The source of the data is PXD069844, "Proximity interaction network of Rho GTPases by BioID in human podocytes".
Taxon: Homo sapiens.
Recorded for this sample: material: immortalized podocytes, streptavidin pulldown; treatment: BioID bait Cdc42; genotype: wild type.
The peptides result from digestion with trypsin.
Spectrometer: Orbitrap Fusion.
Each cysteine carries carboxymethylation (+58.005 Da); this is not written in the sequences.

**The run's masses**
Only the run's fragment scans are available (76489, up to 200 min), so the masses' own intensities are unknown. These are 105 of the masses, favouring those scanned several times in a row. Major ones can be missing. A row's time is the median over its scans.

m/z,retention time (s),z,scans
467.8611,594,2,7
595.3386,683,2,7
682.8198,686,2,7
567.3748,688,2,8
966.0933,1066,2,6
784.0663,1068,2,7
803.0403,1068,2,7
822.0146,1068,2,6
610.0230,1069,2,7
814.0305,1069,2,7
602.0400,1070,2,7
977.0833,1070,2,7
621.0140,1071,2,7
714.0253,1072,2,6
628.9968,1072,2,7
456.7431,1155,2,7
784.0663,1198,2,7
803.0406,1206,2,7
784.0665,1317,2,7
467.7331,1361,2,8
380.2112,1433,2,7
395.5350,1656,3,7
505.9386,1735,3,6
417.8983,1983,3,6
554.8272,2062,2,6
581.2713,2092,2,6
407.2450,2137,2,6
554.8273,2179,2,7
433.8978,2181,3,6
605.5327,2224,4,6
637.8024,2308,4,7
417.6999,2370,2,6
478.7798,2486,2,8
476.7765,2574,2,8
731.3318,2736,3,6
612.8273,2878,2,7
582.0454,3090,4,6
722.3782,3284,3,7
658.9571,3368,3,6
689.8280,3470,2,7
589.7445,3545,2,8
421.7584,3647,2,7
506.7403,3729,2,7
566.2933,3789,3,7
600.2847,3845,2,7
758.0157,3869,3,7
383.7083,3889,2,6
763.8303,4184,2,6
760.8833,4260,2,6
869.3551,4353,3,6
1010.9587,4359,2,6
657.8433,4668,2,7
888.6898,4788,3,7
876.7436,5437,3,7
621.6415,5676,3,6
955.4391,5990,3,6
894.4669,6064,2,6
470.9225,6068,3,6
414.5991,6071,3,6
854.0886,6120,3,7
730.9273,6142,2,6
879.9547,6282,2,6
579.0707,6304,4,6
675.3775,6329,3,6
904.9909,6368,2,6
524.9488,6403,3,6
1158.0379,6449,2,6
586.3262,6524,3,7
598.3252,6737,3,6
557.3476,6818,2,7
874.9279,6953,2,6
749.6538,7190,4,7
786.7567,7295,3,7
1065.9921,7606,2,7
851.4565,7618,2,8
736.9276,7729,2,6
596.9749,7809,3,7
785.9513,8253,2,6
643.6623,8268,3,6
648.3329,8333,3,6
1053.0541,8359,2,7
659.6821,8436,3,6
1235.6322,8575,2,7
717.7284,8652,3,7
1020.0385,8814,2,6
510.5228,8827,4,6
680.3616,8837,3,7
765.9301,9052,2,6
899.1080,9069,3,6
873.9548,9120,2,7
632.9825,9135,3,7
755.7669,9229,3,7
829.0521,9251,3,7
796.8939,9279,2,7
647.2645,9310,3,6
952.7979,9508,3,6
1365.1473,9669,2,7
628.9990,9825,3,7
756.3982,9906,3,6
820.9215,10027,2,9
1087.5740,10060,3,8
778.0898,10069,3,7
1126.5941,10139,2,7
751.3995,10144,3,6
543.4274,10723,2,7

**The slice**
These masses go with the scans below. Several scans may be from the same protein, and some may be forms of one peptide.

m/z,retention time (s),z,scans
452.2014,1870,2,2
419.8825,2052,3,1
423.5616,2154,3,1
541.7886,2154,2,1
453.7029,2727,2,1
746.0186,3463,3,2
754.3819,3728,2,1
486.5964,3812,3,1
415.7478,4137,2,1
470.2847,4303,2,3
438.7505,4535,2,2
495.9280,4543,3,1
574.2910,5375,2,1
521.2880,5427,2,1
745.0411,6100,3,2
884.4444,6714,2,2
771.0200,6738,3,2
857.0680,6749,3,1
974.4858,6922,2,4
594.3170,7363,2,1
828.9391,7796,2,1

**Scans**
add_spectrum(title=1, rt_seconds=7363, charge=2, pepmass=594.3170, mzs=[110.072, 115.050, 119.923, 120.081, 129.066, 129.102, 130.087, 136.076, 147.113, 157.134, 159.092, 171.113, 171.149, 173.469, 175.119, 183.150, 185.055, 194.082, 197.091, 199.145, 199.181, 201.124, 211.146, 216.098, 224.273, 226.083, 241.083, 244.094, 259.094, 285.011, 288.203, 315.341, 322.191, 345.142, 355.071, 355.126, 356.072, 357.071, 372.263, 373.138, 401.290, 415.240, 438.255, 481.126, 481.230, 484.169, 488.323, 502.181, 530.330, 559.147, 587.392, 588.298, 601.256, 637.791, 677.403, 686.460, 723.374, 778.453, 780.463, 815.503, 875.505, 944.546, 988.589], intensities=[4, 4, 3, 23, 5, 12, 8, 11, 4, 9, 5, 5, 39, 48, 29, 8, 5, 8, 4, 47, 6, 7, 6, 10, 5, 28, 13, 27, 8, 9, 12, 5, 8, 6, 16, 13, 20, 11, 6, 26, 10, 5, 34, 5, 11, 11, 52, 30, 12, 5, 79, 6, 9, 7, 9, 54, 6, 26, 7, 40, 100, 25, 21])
Sequences that fit:
* (+27.99)-SQEEVVSLLR, probable, 85%
* S(+27.99)QEEVVSLLR, unlikely, 5%
Too few site-determining ions to place the modification firmly.
Protein: Partitioning defective 3 homolog (PARD3, Q8TEW0)
Annotation (best match):
171.15	VV-CO internal
175.12	y(1)
199.15	VV internal
201.12	SL internal
216.10	a(2)
226.08	b(2)-H2O
241.08	EE-H2O internal
244.09	b(2)
259.09	EE internal
288.20	y(2)
345.14	a(3)
355.13	b(3)-H2O
373.14	b(3)
401.29	y(3)
484.17	b(4)-H2O
488.32	y(4)
502.18	b(4)
587.39	y(5)
601.26	b(5)
686.46	y(6)
815.50	y(7)
944.55	y(8)

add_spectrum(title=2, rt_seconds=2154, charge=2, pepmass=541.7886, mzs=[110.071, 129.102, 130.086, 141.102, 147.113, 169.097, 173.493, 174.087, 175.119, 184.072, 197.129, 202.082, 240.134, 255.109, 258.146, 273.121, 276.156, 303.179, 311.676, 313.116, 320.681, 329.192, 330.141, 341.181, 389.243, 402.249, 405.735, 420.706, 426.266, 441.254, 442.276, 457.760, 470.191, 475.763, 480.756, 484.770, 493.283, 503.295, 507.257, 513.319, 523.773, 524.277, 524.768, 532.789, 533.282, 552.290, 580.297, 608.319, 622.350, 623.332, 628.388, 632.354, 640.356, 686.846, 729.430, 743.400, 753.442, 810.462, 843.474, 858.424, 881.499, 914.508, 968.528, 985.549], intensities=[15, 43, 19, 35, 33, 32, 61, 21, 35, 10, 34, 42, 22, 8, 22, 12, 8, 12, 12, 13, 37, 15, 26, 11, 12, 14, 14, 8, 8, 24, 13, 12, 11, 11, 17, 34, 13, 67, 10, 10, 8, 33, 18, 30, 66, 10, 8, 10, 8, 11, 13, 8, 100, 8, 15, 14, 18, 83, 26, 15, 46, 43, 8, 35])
Sequences that fit:
* NSAGLHTVQR, confident, 99%
Protein: Partitioning defective 3 homolog (PARD3, Q8TEW0)
Annotation:
110.07	H immonium
174.09	a(2)
175.12	y(1)
184.07	b(2)-H2O
202.08	b(2)
255.11	b(3)-H2O
273.12	b(3)
303.18	y(2)
311.68	y(5)-H2O^2
313.12	b(4)-NH3
320.68	y(5)^2
330.14	b(4)
402.25	y(3)
405.74	y(7)^2
441.25	y(8)^2
475.76	y(9)-H2O^2
484.77	y(9)^2
503.30	y(4)
532.79	precursor-H2O^2
533.28	precursor-NH3^2
622.35	y(5)-H2O
623.33	y(5)-NH3
640.36	y(5)
753.44	y(6)
810.46	y(7)
881.50	y(8)
968.53	y(9)

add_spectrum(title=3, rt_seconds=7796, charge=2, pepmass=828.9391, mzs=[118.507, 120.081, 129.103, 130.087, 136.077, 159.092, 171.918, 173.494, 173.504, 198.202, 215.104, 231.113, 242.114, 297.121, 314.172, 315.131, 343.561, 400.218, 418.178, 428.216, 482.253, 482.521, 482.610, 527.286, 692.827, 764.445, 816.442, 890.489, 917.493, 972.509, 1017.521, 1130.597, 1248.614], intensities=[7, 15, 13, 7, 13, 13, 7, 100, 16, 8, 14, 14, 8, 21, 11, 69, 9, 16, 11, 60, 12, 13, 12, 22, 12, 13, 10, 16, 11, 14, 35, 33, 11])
Sequences that fit:
* (+27.99)-TANLVISNWNQQIK, possible, 40%
Protein: Nostrin (NOSTRIN, Q8IVI9), if the peptide is right
Annotation:
129.10	y(1)-H2O
130.09	y(1)-NH3
159.09	W immonium
297.12	b(3)-H2O
315.13	b(3)
400.22	a(4)
428.22	b(4)
527.29	b(5)
816.44	y(6)
1017.52	y(8)
1130.60	y(9)

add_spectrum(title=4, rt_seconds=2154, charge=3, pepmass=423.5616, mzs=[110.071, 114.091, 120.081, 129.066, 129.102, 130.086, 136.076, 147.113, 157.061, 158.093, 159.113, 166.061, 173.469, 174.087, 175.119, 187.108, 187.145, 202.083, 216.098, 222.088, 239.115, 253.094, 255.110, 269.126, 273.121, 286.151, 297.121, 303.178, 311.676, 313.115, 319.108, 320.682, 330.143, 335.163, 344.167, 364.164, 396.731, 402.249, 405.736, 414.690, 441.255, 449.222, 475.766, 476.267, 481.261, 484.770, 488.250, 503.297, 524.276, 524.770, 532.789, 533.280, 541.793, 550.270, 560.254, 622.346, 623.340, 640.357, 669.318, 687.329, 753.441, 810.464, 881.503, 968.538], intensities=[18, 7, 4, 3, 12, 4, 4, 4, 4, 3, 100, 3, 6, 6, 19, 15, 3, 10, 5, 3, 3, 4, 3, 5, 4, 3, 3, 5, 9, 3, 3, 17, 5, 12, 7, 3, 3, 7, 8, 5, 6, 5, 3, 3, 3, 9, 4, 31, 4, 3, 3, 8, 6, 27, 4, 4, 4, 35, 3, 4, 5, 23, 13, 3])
Relative to scan 2, the neutral mass is about 186.10 Da heavier. Recurring here: that scan's y(5)^2, y(6), y(7), y(7)^2, y(8), y(8)^2, y(9) and y(9)^2.
Sequences that fit:
* SVNSAGLHTVQR, confident, 99%
Protein: Partitioning defective 3 homolog (PARD3, Q8TEW0)
Annotation:
110.07	H immonium
129.07	AG internal
158.09	y(1)-NH3
159.11	a(2)
174.09	NS-CO internal
175.12	y(1)
187.11	b(2)
202.08	NS internal
216.10	SAG internal
239.12	HT internal
255.11	NSA-H2O internal
273.12	NSA internal
286.15	y(2)-NH3
303.18	y(2)
311.68	y(5)-H2O^2
320.68	y(5)^2
330.14	NSAG internal
396.73	y(7)-H2O^2
402.25	y(3)
405.74	y(7)^2
441.26	y(8)^2
475.77	y(9)-H2O^2
476.27	y(9)-H2O^2 13C
484.77	y(9)^2
503.30	y(4)
532.79	y(10)-H2O^2
533.28	y(10)-NH3^2
541.79	y(10)^2
622.35	y(5)-H2O
640.36	y(5)
753.44	y(6)
810.46	y(7)
881.50	y(8)
968.54	y(9)

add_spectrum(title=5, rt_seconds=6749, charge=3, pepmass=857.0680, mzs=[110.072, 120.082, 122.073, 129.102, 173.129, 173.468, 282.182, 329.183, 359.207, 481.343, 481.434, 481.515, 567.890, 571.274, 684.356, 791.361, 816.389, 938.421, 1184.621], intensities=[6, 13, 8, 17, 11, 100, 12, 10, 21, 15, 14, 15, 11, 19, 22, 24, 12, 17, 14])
Sequences that fit:
* SSDPALIGLSTSVSDSNFSSEEPSR, possible, 60%
Protein: Partitioning defective 3 homolog (PARD3, Q8TEW0), if the peptide is right
Annotation:
120.08	F immonium
282.18	PAL internal
359.21	y(3)
571.27	b(6)
684.36	b(7)
791.36	y(7)
938.42	y(8)

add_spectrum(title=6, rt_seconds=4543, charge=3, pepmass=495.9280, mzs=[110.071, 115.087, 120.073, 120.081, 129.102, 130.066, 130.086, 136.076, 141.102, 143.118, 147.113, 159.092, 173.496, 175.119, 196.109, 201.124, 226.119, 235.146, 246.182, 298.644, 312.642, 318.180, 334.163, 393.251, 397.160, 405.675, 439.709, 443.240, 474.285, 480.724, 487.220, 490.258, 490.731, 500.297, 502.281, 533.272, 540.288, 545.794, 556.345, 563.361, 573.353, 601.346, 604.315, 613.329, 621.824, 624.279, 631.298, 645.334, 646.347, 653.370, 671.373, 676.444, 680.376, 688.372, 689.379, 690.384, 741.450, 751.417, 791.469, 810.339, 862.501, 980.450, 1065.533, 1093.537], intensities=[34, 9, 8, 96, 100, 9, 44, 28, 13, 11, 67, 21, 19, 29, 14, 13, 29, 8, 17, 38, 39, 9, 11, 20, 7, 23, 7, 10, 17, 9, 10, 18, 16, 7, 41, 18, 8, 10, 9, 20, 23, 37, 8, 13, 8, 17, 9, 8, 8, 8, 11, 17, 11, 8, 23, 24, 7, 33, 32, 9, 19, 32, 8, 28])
Sequences that fit:
* (+27.99)-SKENHADLGIFVK, probable, 85%
Protein: Partitioning defective 3 homolog (PARD3, Q8TEW0)
Annotation:
110.07	H immonium
120.08	F immonium
129.10	y(1)-H2O
130.09	y(1)-NH3
147.11	y(1)
226.12	b(2)-H2O
246.18	y(2)
312.64	b(5)^2
318.18	GIF internal
393.25	y(3)
397.16	b(7)-NH3^2
405.68	b(7)^2
487.22	b(4)
490.26	precursor-NH3^3
490.73	b(9)^2
500.30	y(9)^2
563.36	y(5)
613.33	y(11)-NH3^2
621.82	y(11)^2
624.28	b(5)
676.44	y(6)
791.47	y(7)
810.34	b(7)
862.50	y(8)
980.45	b(9)
1065.53	a(10)
1093.54	b(10)

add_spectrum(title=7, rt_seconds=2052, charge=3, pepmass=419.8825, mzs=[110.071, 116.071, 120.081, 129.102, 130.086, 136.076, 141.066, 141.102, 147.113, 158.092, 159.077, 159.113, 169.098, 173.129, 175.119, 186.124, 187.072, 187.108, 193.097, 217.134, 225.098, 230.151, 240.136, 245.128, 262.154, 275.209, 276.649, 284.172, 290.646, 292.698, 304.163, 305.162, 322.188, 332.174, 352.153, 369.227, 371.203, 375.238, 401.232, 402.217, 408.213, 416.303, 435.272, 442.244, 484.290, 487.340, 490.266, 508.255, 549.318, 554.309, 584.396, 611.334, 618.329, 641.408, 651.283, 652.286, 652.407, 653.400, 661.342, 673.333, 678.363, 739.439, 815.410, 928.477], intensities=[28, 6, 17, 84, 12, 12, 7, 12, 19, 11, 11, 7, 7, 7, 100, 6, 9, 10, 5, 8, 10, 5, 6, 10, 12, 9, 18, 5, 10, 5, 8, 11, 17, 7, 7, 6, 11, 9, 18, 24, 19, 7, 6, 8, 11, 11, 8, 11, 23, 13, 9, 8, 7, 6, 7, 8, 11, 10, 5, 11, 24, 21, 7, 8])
Sequences that fit:
* GGKAEHENLFR, confident, 99%
Protein: Partitioning defective 3 homolog (PARD3, Q8TEW0)
Annotation:
110.07	H immonium
120.08	F immonium
158.09	y(1)-NH3
175.12	y(1)
290.65	b(6)^2
305.16	y(2)-NH3
322.19	y(2)
408.21	y(6)^2
435.27	y(3)
508.26	y(8)^2
549.32	y(4)
678.36	y(5)
815.41	y(6)
Looks chimeric with: RLGDSSGPALKR, 3+, precursor 419.57. Ions: y(3) 416.30, b(4) 442.24, y(4) 487.34, y(6) 641.41, b(7) 673.33

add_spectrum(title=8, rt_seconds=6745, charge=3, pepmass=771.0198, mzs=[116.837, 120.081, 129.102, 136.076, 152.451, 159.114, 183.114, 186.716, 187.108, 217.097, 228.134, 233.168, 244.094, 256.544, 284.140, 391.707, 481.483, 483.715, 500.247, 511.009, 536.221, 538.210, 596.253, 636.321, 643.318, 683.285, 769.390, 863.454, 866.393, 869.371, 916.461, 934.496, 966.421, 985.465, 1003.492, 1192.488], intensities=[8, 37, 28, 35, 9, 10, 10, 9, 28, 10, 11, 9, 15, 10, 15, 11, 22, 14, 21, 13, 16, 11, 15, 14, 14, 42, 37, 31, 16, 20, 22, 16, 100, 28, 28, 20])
Sequences that fit:
* KGAQDPTAFSVQDPWFCEAR, probable, 90%
Protein: Lysine-rich nucleolar protein 1 (KNOP1, Q1ED39)
Annotation:
120.08	b(3)-H2O^2
159.11	SV-CO internal
187.11	SV internal
244.09	QD internal
284.14	PW internal
483.72	y(7)^2
500.25	b(5)
536.22	y(4)
596.25	y(9)-H2O^2
683.29	y(5)
769.39	b(8)
869.37	y(6)
916.46	b(9)
966.42	y(7)
1003.49	b(10)
1192.49	y(9)-NH3

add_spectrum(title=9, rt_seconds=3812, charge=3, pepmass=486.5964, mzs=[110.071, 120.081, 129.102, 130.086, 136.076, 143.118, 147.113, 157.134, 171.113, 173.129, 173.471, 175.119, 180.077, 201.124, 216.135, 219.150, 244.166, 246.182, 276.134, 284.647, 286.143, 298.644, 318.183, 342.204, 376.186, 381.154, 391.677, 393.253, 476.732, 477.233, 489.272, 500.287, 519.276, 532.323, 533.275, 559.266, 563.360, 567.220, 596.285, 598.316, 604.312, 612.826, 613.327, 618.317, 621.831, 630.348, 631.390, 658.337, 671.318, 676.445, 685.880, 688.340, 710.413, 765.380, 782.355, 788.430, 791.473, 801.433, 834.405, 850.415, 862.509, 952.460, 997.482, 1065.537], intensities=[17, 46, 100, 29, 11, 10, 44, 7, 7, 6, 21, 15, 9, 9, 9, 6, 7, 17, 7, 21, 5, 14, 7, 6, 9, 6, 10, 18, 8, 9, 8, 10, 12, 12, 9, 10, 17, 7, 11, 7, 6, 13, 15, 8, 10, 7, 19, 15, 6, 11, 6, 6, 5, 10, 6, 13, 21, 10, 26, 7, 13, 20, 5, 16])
Relative to scan 6, this peptide measures about 27.99 Da lighter. Shared peaks include scan 6's y(2), y(3), y(5), y(6), y(7), y(8), y(9)^2 and y(11)^2. Moved by the same mass, divided by the ion's charge: scan 6's b(5) to 596.29, b(5)^2 to 298.64, b(7) to 782.36, b(7)^2 to 391.68, b(9) to 952.46.
Sequences that fit:
* SKENHADLGIFVK, confident, 99%
Protein: Partitioning defective 3 homolog (PARD3, Q8TEW0)
Annotation:
110.07	H immonium
120.08	F immonium
129.10	y(1)-H2O
130.09	y(1)-NH3
143.12	LG-CO internal
147.11	y(1)
171.11	LG internal
216.14	b(2)
246.18	y(2)
286.14	DLG internal
298.64	b(5)^2
318.18	GIF internal
381.15	ENH internal
391.68	b(7)^2
393.25	y(3)
476.73	b(9)^2
477.23	b(9)^2 13C
500.29	y(9)^2
533.28	b(10)^2
563.36	y(5)
596.29	b(5)
612.83	y(11)-H2O^2
613.33	y(11)-H2O^2 13C
621.83	y(11)^2
676.45	y(6)
685.88	y(12)^2
782.36	b(7)
791.47	y(7)
862.51	y(8)
952.46	b(9)
1065.54	b(10)

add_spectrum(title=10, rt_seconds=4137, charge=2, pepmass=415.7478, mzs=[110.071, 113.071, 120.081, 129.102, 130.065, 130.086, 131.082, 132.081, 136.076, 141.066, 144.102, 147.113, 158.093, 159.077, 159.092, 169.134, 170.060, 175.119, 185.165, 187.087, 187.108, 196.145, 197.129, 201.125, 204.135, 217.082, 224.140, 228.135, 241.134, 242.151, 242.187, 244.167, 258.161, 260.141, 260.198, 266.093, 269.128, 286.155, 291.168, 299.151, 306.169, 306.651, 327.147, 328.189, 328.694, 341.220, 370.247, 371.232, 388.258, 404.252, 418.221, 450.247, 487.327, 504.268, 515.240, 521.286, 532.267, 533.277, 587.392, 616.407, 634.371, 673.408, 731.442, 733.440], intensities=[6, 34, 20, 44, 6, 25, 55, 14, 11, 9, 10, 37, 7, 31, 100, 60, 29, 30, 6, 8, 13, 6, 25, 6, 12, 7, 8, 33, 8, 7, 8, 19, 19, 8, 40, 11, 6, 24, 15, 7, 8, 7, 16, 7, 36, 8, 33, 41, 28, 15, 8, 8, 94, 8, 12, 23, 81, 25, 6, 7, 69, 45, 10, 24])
Sequences that fit:
* PVLAFQR, confident, 98%
Protein: Partitioning defective 3 homolog (PARD3, Q8TEW0)
Annotation:
120.08	F immonium
158.09	y(1)-NH3
169.13	a(2)
175.12	y(1)
197.13	b(2)
286.16	y(2)-NH3
450.25	y(3)
521.29	y(4)
634.37	y(5)
733.44	y(6)

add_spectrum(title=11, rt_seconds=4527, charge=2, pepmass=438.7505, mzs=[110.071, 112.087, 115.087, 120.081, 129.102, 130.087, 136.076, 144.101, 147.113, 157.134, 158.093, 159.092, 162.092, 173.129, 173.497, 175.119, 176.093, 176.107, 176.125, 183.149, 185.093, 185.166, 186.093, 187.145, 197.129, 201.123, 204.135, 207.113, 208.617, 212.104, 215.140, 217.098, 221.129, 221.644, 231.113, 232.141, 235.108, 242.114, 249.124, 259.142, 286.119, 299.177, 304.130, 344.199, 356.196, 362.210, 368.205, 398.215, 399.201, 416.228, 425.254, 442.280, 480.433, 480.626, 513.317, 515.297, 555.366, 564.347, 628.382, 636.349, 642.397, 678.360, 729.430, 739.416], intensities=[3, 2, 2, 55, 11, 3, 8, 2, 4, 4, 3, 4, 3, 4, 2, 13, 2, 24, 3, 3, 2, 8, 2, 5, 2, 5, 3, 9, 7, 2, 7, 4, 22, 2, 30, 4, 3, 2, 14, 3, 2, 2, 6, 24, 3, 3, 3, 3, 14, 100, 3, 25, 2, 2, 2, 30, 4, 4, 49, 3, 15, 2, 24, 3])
Sequences that fit:
* FTLVPSGR, confident, 99%
Protein: Nectin-2 (NECTIN2, Q92692)
Annotation:
112.09	R-NH3 immonium
120.08	F immonium
158.09	y(1)-NH3
175.12	y(1)
176.13	y(1) 13C
185.09	PS internal
187.15	TL-CO internal
197.13	VP internal
208.62	y(4)^2
215.14	TL internal
221.13	a(2)
231.11	b(2)-H2O
232.14	y(2)
242.11	PSG internal
249.12	b(2)
344.20	b(3)-H2O
362.21	b(3)
398.22	y(4)-H2O
399.20	y(4)-NH3
416.23	y(4)
515.30	y(5)
628.38	y(6)
729.43	y(7)

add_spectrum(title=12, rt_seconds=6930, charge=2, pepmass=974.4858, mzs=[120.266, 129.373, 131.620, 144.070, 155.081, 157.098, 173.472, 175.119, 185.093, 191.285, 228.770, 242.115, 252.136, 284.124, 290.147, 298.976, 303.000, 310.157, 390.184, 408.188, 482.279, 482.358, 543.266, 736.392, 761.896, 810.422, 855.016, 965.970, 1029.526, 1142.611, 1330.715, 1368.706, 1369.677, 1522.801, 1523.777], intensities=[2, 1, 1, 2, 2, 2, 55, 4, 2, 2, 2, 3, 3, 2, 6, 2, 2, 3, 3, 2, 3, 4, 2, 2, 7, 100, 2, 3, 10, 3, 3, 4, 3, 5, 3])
Sequences that fit:
* SPGSPPGPELPIETALDDR, confident, 99%
Protein: Partitioning defective 3 homolog (PARD3, Q8TEW0)
Annotation:
155.08	PG internal
157.10	a(2)
175.12	y(1)
185.09	b(2)
242.12	b(3)
252.14	PPG internal
284.12	GPE internal
290.15	y(2)
408.19	b(5)-H2O
761.90	y(14)^2
810.42	y(15)^2
965.97	precursor-NH3^2
1029.53	y(9)
1142.61	y(10)
1368.71	y(12)

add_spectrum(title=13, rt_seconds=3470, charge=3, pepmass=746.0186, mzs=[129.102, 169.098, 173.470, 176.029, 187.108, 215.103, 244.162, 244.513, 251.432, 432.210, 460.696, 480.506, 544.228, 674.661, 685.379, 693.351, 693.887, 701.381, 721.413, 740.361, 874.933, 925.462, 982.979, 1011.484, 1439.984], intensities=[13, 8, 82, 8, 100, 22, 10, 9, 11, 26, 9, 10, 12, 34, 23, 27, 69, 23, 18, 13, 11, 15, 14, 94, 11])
Sequences that fit:
* DVGDTCSVGKKDEEQAALGQK, probable, 90%
Protein: Lysine-rich nucleolar protein 1 (KNOP1, Q1ED39)
Annotation:
129.10	y(1)-H2O
187.11	a(2)
215.10	b(2)
674.66	y(19)^3
701.38	y(13)^2
740.36	precursor-NH3^3
874.93	y(16)^2
925.46	y(17)^2
982.98	y(18)^2
1011.48	y(19)^2

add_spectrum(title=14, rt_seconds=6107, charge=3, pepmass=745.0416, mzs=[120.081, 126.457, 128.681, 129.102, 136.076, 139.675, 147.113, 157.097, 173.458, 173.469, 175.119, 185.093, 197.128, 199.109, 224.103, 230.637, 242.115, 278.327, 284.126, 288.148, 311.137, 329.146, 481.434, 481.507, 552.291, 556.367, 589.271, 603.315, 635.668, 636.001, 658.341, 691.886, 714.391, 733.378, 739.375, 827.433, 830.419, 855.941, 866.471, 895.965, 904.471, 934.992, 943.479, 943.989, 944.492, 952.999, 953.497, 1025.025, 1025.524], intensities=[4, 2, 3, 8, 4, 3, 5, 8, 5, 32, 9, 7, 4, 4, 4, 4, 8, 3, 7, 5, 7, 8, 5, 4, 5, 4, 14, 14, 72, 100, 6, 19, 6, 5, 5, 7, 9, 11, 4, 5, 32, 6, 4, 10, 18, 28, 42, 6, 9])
Relative to scan 12, the neutral mass is about 285.15 Da heavier. The peaks in common include that scan's b(2), b(3) and y(1). Shifted by that mass, divided by the ion's charge: scan 12's y(14)^2 to 904.47 (y(16)^2 here), y(15)^2 to 953.00 (y(17)^2 here).
Sequences that fit:
* SPGSPPGPELPIETALDDRER, confident, 99%
Protein: Partitioning defective 3 homolog (PARD3, Q8TEW0)
Annotation:
157.10	a(2)
175.12	y(1)
185.09	b(2)
224.10	b(3)-H2O
230.64	y(3)^2
242.12	b(3)
284.13	GPE internal
288.15	y(4)^2
311.14	b(4)-H2O
329.15	b(4)
714.39	y(12)^2
739.38	precursor-NH3^3
827.43	y(14)^2
855.94	y(15)^2
895.97	y(16)-NH3^2
904.47	y(16)^2
943.99	y(17)-H2O^2
944.49	y(17)-NH3^2
953.00	y(17)^2
953.50	y(17)^2 13C
1025.03	y(19)^2
1025.52	y(19)^2 13C

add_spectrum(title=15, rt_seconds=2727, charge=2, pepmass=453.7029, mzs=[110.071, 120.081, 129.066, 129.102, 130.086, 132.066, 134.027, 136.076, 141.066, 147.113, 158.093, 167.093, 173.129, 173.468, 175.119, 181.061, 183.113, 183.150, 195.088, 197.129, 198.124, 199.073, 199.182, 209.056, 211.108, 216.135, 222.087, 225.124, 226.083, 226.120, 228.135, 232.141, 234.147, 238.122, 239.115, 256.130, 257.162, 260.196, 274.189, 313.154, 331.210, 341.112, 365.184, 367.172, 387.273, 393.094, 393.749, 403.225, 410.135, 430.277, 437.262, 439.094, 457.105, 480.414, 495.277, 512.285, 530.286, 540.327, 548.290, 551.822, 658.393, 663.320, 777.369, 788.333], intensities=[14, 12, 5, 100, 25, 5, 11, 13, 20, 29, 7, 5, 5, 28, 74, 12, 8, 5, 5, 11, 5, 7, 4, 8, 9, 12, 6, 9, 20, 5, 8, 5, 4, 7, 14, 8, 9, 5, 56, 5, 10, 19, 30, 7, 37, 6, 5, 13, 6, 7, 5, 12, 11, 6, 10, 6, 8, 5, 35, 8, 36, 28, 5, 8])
Sequences that fit:
* ENDCIVR, confident, 99%
Protein: Partitioning defective 3 homolog (PARD3, Q8TEW0)
Annotation:
158.09	y(1)-NH3
175.12	y(1)
226.08	b(2)-H2O
257.16	y(2)-NH3
274.19	y(2)
341.11	b(3)-H2O
387.27	y(3)
548.29	y(4)
663.32	y(5)
777.37	y(6)

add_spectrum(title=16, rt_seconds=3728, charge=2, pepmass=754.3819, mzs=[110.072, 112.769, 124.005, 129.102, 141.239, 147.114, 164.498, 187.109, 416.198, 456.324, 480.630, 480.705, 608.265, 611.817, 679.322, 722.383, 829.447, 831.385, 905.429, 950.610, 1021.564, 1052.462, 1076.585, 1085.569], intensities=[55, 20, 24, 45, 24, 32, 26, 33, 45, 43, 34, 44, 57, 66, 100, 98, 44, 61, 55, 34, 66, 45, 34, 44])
Sequences that fit: none found

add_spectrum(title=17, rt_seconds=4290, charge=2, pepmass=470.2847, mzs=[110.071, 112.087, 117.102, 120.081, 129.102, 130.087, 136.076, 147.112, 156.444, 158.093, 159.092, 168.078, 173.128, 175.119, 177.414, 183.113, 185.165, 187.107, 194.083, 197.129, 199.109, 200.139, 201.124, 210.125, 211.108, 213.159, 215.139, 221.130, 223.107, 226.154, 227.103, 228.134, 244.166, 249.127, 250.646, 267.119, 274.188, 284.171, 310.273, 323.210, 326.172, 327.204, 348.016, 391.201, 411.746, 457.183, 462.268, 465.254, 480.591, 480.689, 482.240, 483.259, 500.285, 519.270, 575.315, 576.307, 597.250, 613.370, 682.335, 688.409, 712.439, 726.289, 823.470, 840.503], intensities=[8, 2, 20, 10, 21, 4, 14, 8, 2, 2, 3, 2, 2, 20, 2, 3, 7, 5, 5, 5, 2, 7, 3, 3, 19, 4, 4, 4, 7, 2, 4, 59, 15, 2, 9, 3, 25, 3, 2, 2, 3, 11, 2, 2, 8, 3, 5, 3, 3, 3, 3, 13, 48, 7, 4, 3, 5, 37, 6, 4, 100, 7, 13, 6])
Sequences that fit:
* VQVLPEVR, confident, 99%
Protein: Nectin-2 (NECTIN2, Q92692)
Annotation:
112.09	R-NH3 immonium
158.09	y(1)-NH3
175.12	y(1)
185.17	VL-CO internal
199.11	PE-CO internal
200.14	a(2)
210.13	b(2)-H2O
211.11	b(2)-NH3
213.16	VL internal
227.10	PE internal
228.13	b(2)
250.65	y(4)^2
274.19	y(2)
326.17	PEV internal
327.20	b(3)
411.75	y(7)-H2O^2
483.26	y(4)-NH3
500.29	y(4)
613.37	y(5)
712.44	y(6)
823.47	y(7)-NH3
840.50	y(7)

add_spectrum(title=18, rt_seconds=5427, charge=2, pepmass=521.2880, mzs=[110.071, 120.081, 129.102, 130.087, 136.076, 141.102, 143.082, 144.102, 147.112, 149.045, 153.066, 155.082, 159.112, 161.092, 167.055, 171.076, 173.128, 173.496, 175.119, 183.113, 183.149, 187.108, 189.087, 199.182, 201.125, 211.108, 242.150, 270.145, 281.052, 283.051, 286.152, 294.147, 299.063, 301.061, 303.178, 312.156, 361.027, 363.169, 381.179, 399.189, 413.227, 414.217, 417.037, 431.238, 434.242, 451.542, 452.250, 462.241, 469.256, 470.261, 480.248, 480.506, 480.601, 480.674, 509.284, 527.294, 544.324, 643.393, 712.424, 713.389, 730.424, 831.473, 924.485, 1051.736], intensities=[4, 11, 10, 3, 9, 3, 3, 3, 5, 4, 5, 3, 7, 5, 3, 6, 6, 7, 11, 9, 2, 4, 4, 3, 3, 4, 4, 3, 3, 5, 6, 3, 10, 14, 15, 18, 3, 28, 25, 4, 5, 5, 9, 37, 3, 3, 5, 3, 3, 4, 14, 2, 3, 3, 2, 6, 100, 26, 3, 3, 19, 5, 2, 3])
Sequences that fit:
* (-17.03)-QVTSVLQQR, confident, 99%
Protein: Nostrin (NOSTRIN, Q8IVI9)
Annotation:
159.11	SV-CO internal
161.09	TS-CO internal
171.08	TS-H2O internal
173.13	VT-CO internal
175.12	y(1)
183.11	a(2)
187.11	SV internal
189.09	TS internal
201.13	VT internal
211.11	b(2)
242.15	LQ internal
286.15	y(2)-NH3
294.15	b(3)-H2O
303.18	y(2)
312.16	b(3)
381.18	b(4)-H2O
399.19	b(4)
413.23	y(3)-H2O
431.24	y(3)
480.25	b(5)-H2O
527.29	y(4)-NH3
544.32	y(4)
643.39	y(5)
730.42	y(6)
831.47	y(7)

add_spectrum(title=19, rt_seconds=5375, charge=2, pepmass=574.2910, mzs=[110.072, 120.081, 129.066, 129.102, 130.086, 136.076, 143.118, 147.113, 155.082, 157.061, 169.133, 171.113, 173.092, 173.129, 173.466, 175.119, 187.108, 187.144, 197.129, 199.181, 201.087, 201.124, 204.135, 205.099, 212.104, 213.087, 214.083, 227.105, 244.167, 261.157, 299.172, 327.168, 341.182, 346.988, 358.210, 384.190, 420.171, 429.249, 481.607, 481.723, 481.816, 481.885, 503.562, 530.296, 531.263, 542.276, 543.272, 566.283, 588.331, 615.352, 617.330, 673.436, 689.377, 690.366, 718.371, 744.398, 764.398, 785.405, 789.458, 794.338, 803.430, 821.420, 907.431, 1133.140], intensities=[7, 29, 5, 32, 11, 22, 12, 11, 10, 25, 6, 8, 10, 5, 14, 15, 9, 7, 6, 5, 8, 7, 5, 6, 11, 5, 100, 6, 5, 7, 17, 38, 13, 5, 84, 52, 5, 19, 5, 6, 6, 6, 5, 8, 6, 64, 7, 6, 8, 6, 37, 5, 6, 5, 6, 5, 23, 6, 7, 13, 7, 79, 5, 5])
Sequences that fit:
* (+27.99)-GAGLGFSTAPNK, probable, 90%
Protein: Lysine-rich nucleolar protein 1 (KNOP1, Q1ED39)
Annotation:
120.08	F immonium
129.07	a(2)
129.10	y(1)-H2O
130.09	y(1)-NH3
143.12	GL-CO internal
147.11	y(1)
155.08	TA-H2O internal
157.06	b(2)
171.11	GL internal
173.09	TA internal
205.10	GF internal
212.10	PN internal
214.08	b(3)
261.16	y(2)
299.17	a(4)
327.17	b(4)
341.18	y(3)-NH3
358.21	y(3)
384.19	b(5)
429.25	y(4)
530.30	y(5)
531.26	b(6)
617.33	y(6)
764.40	y(7)
821.42	y(8)

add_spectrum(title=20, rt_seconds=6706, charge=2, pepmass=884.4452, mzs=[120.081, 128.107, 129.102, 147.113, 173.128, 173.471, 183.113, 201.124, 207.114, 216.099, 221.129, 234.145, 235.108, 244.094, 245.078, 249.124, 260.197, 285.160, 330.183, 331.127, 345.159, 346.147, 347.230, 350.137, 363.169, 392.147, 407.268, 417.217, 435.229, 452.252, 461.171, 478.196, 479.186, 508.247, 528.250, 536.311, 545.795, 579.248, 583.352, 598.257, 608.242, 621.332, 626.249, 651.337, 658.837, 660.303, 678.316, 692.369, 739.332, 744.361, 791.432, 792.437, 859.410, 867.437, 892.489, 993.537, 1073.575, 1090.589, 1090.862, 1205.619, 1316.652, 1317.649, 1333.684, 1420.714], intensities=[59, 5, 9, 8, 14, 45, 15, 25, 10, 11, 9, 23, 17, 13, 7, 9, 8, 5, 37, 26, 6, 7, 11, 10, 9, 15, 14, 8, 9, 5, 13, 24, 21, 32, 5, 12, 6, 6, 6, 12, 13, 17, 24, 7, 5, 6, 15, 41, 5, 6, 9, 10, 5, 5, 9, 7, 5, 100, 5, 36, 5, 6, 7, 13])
Sequences that fit:
* VTFSQDPTTVALCISK, confident, 99%
Protein: Nectin-2 (NECTIN2, Q92692)
Annotation:
120.08	F immonium
129.10	y(1)-H2O
147.11	y(1)
173.13	a(2)
183.11	b(2)-H2O
201.12	b(2)
207.11	FS-CO internal
216.10	SQ internal
221.13	TF-CO internal
234.15	y(2)
235.11	FS internal
244.09	QD internal
249.12	TF internal
330.18	b(3)-H2O
331.13	SQD internal
345.16	FSQ-H2O internal
346.15	ALC internal
347.23	y(3)
363.17	FSQ internal
417.22	b(4)-H2O
435.23	b(4)
478.20	FSQD internal
508.25	y(4)
545.80	y(10)^2
583.35	PTTVAL internal
621.33	y(5)
658.84	y(12)-NH3^2
660.30	b(6)-H2O
678.32	b(6)
692.37	y(6)
791.43	y(7)
892.49	y(8)
993.54	y(9)
1073.58	y(10)-NH3
1090.59	y(10)
1205.62	y(11)
1316.65	y(12)-NH3
1317.65	y(12)-NH3 13C
1333.68	y(12)
1420.71	y(13)

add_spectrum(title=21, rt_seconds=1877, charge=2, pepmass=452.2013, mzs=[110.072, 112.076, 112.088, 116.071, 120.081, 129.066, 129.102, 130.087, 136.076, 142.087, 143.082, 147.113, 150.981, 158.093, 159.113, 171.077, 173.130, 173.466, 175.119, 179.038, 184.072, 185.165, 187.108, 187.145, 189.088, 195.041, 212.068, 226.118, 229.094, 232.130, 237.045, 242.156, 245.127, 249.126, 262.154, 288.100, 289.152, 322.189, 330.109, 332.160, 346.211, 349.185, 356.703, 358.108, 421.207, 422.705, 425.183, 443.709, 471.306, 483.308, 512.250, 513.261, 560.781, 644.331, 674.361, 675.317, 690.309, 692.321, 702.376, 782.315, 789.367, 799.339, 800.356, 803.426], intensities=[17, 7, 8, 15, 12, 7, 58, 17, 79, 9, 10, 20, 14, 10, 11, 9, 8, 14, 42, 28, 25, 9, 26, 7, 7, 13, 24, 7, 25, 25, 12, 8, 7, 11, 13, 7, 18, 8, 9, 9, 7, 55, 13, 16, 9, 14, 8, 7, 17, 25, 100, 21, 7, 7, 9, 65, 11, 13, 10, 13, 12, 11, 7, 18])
Sequences that fit:
* NNYYSSR, confident, 99%
Protein: Partitioning defective 3 homolog (PARD3, Q8TEW0)
Annotation:
112.09	R-NH3 immonium
136.08	Y immonium
158.09	y(1)-NH3
175.12	y(1)
212.07	b(2)-NH3
229.09	b(2)
245.13	y(2)-NH3
262.15	y(2)
332.16	y(3)-NH3
349.19	y(3)
512.25	y(4)
675.32	y(5)
789.37	y(6)

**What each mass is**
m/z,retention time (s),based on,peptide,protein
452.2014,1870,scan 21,NNYYSSR,PARD3
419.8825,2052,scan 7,GGKAEHENLFR,PARD3
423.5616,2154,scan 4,SVNSAGLHTVQR,PARD3
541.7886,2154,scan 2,NSAGLHTVQR,PARD3
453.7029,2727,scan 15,ENDCIVR,PARD3
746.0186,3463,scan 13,DVGDTCSVGKKDEEQAALGQK,KNOP1
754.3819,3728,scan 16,unassigned,-
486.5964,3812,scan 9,SKENHADLGIFVK,PARD3
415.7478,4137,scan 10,PVLAFQR,PARD3
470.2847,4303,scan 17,VQVLPEVR,NECTIN2
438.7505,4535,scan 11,FTLVPSGR,NECTIN2
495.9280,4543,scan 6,(+27.99)-SKENHADLGIFVK,PARD3
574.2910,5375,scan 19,(+27.99)-GAGLGFSTAPNK,KNOP1
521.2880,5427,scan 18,(-17.03)-QVTSVLQQR,NOSTRIN
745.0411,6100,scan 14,SPGSPPGPELPIETALDDRER,PARD3
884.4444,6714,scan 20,VTFSQDPTTVALCISK,NECTIN2
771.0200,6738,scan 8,KGAQDPTAFSVQDPWFCEAR,KNOP1
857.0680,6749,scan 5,SSDPALIGLSTSVSDSNFSSEEPSR (uncertain),"PARD3, if the peptide is right"
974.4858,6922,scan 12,SPGSPPGPELPIETALDDR,PARD3
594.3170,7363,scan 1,(+27.99)-SQEEVVSLLR (site uncertain),PARD3
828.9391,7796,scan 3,(+27.99)-TANLVISNWNQQIK (only a guess),"NOSTRIN, if the peptide is right"

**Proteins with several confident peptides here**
- Scans 1, 2, 4, 6, 7, 9, 10, 12, 14, 15 and 21: 10 peptides of Partitioning defective 3 homolog (PARD3, Q8TEW0). These scans cover residues 309-326, 375-381, 393-404, 523-532, 610-622, 692-712 and 814-820 of its 1356 residues. Scan 5 may belong here too.
- Scans 8, 13 and 19: 3 peptides of Lysine-rich nucleolar protein 1 (KNOP1, Q1ED39). These scans cover residues 156-175, 179-199 and 431-442 of its 458 residues.
- Scans 11, 17 and 20: 3 peptides of Nectin-2 (NECTIN2, Q92692). These scans cover residues 36-43, 171-186 and 223-230 of its 538 residues.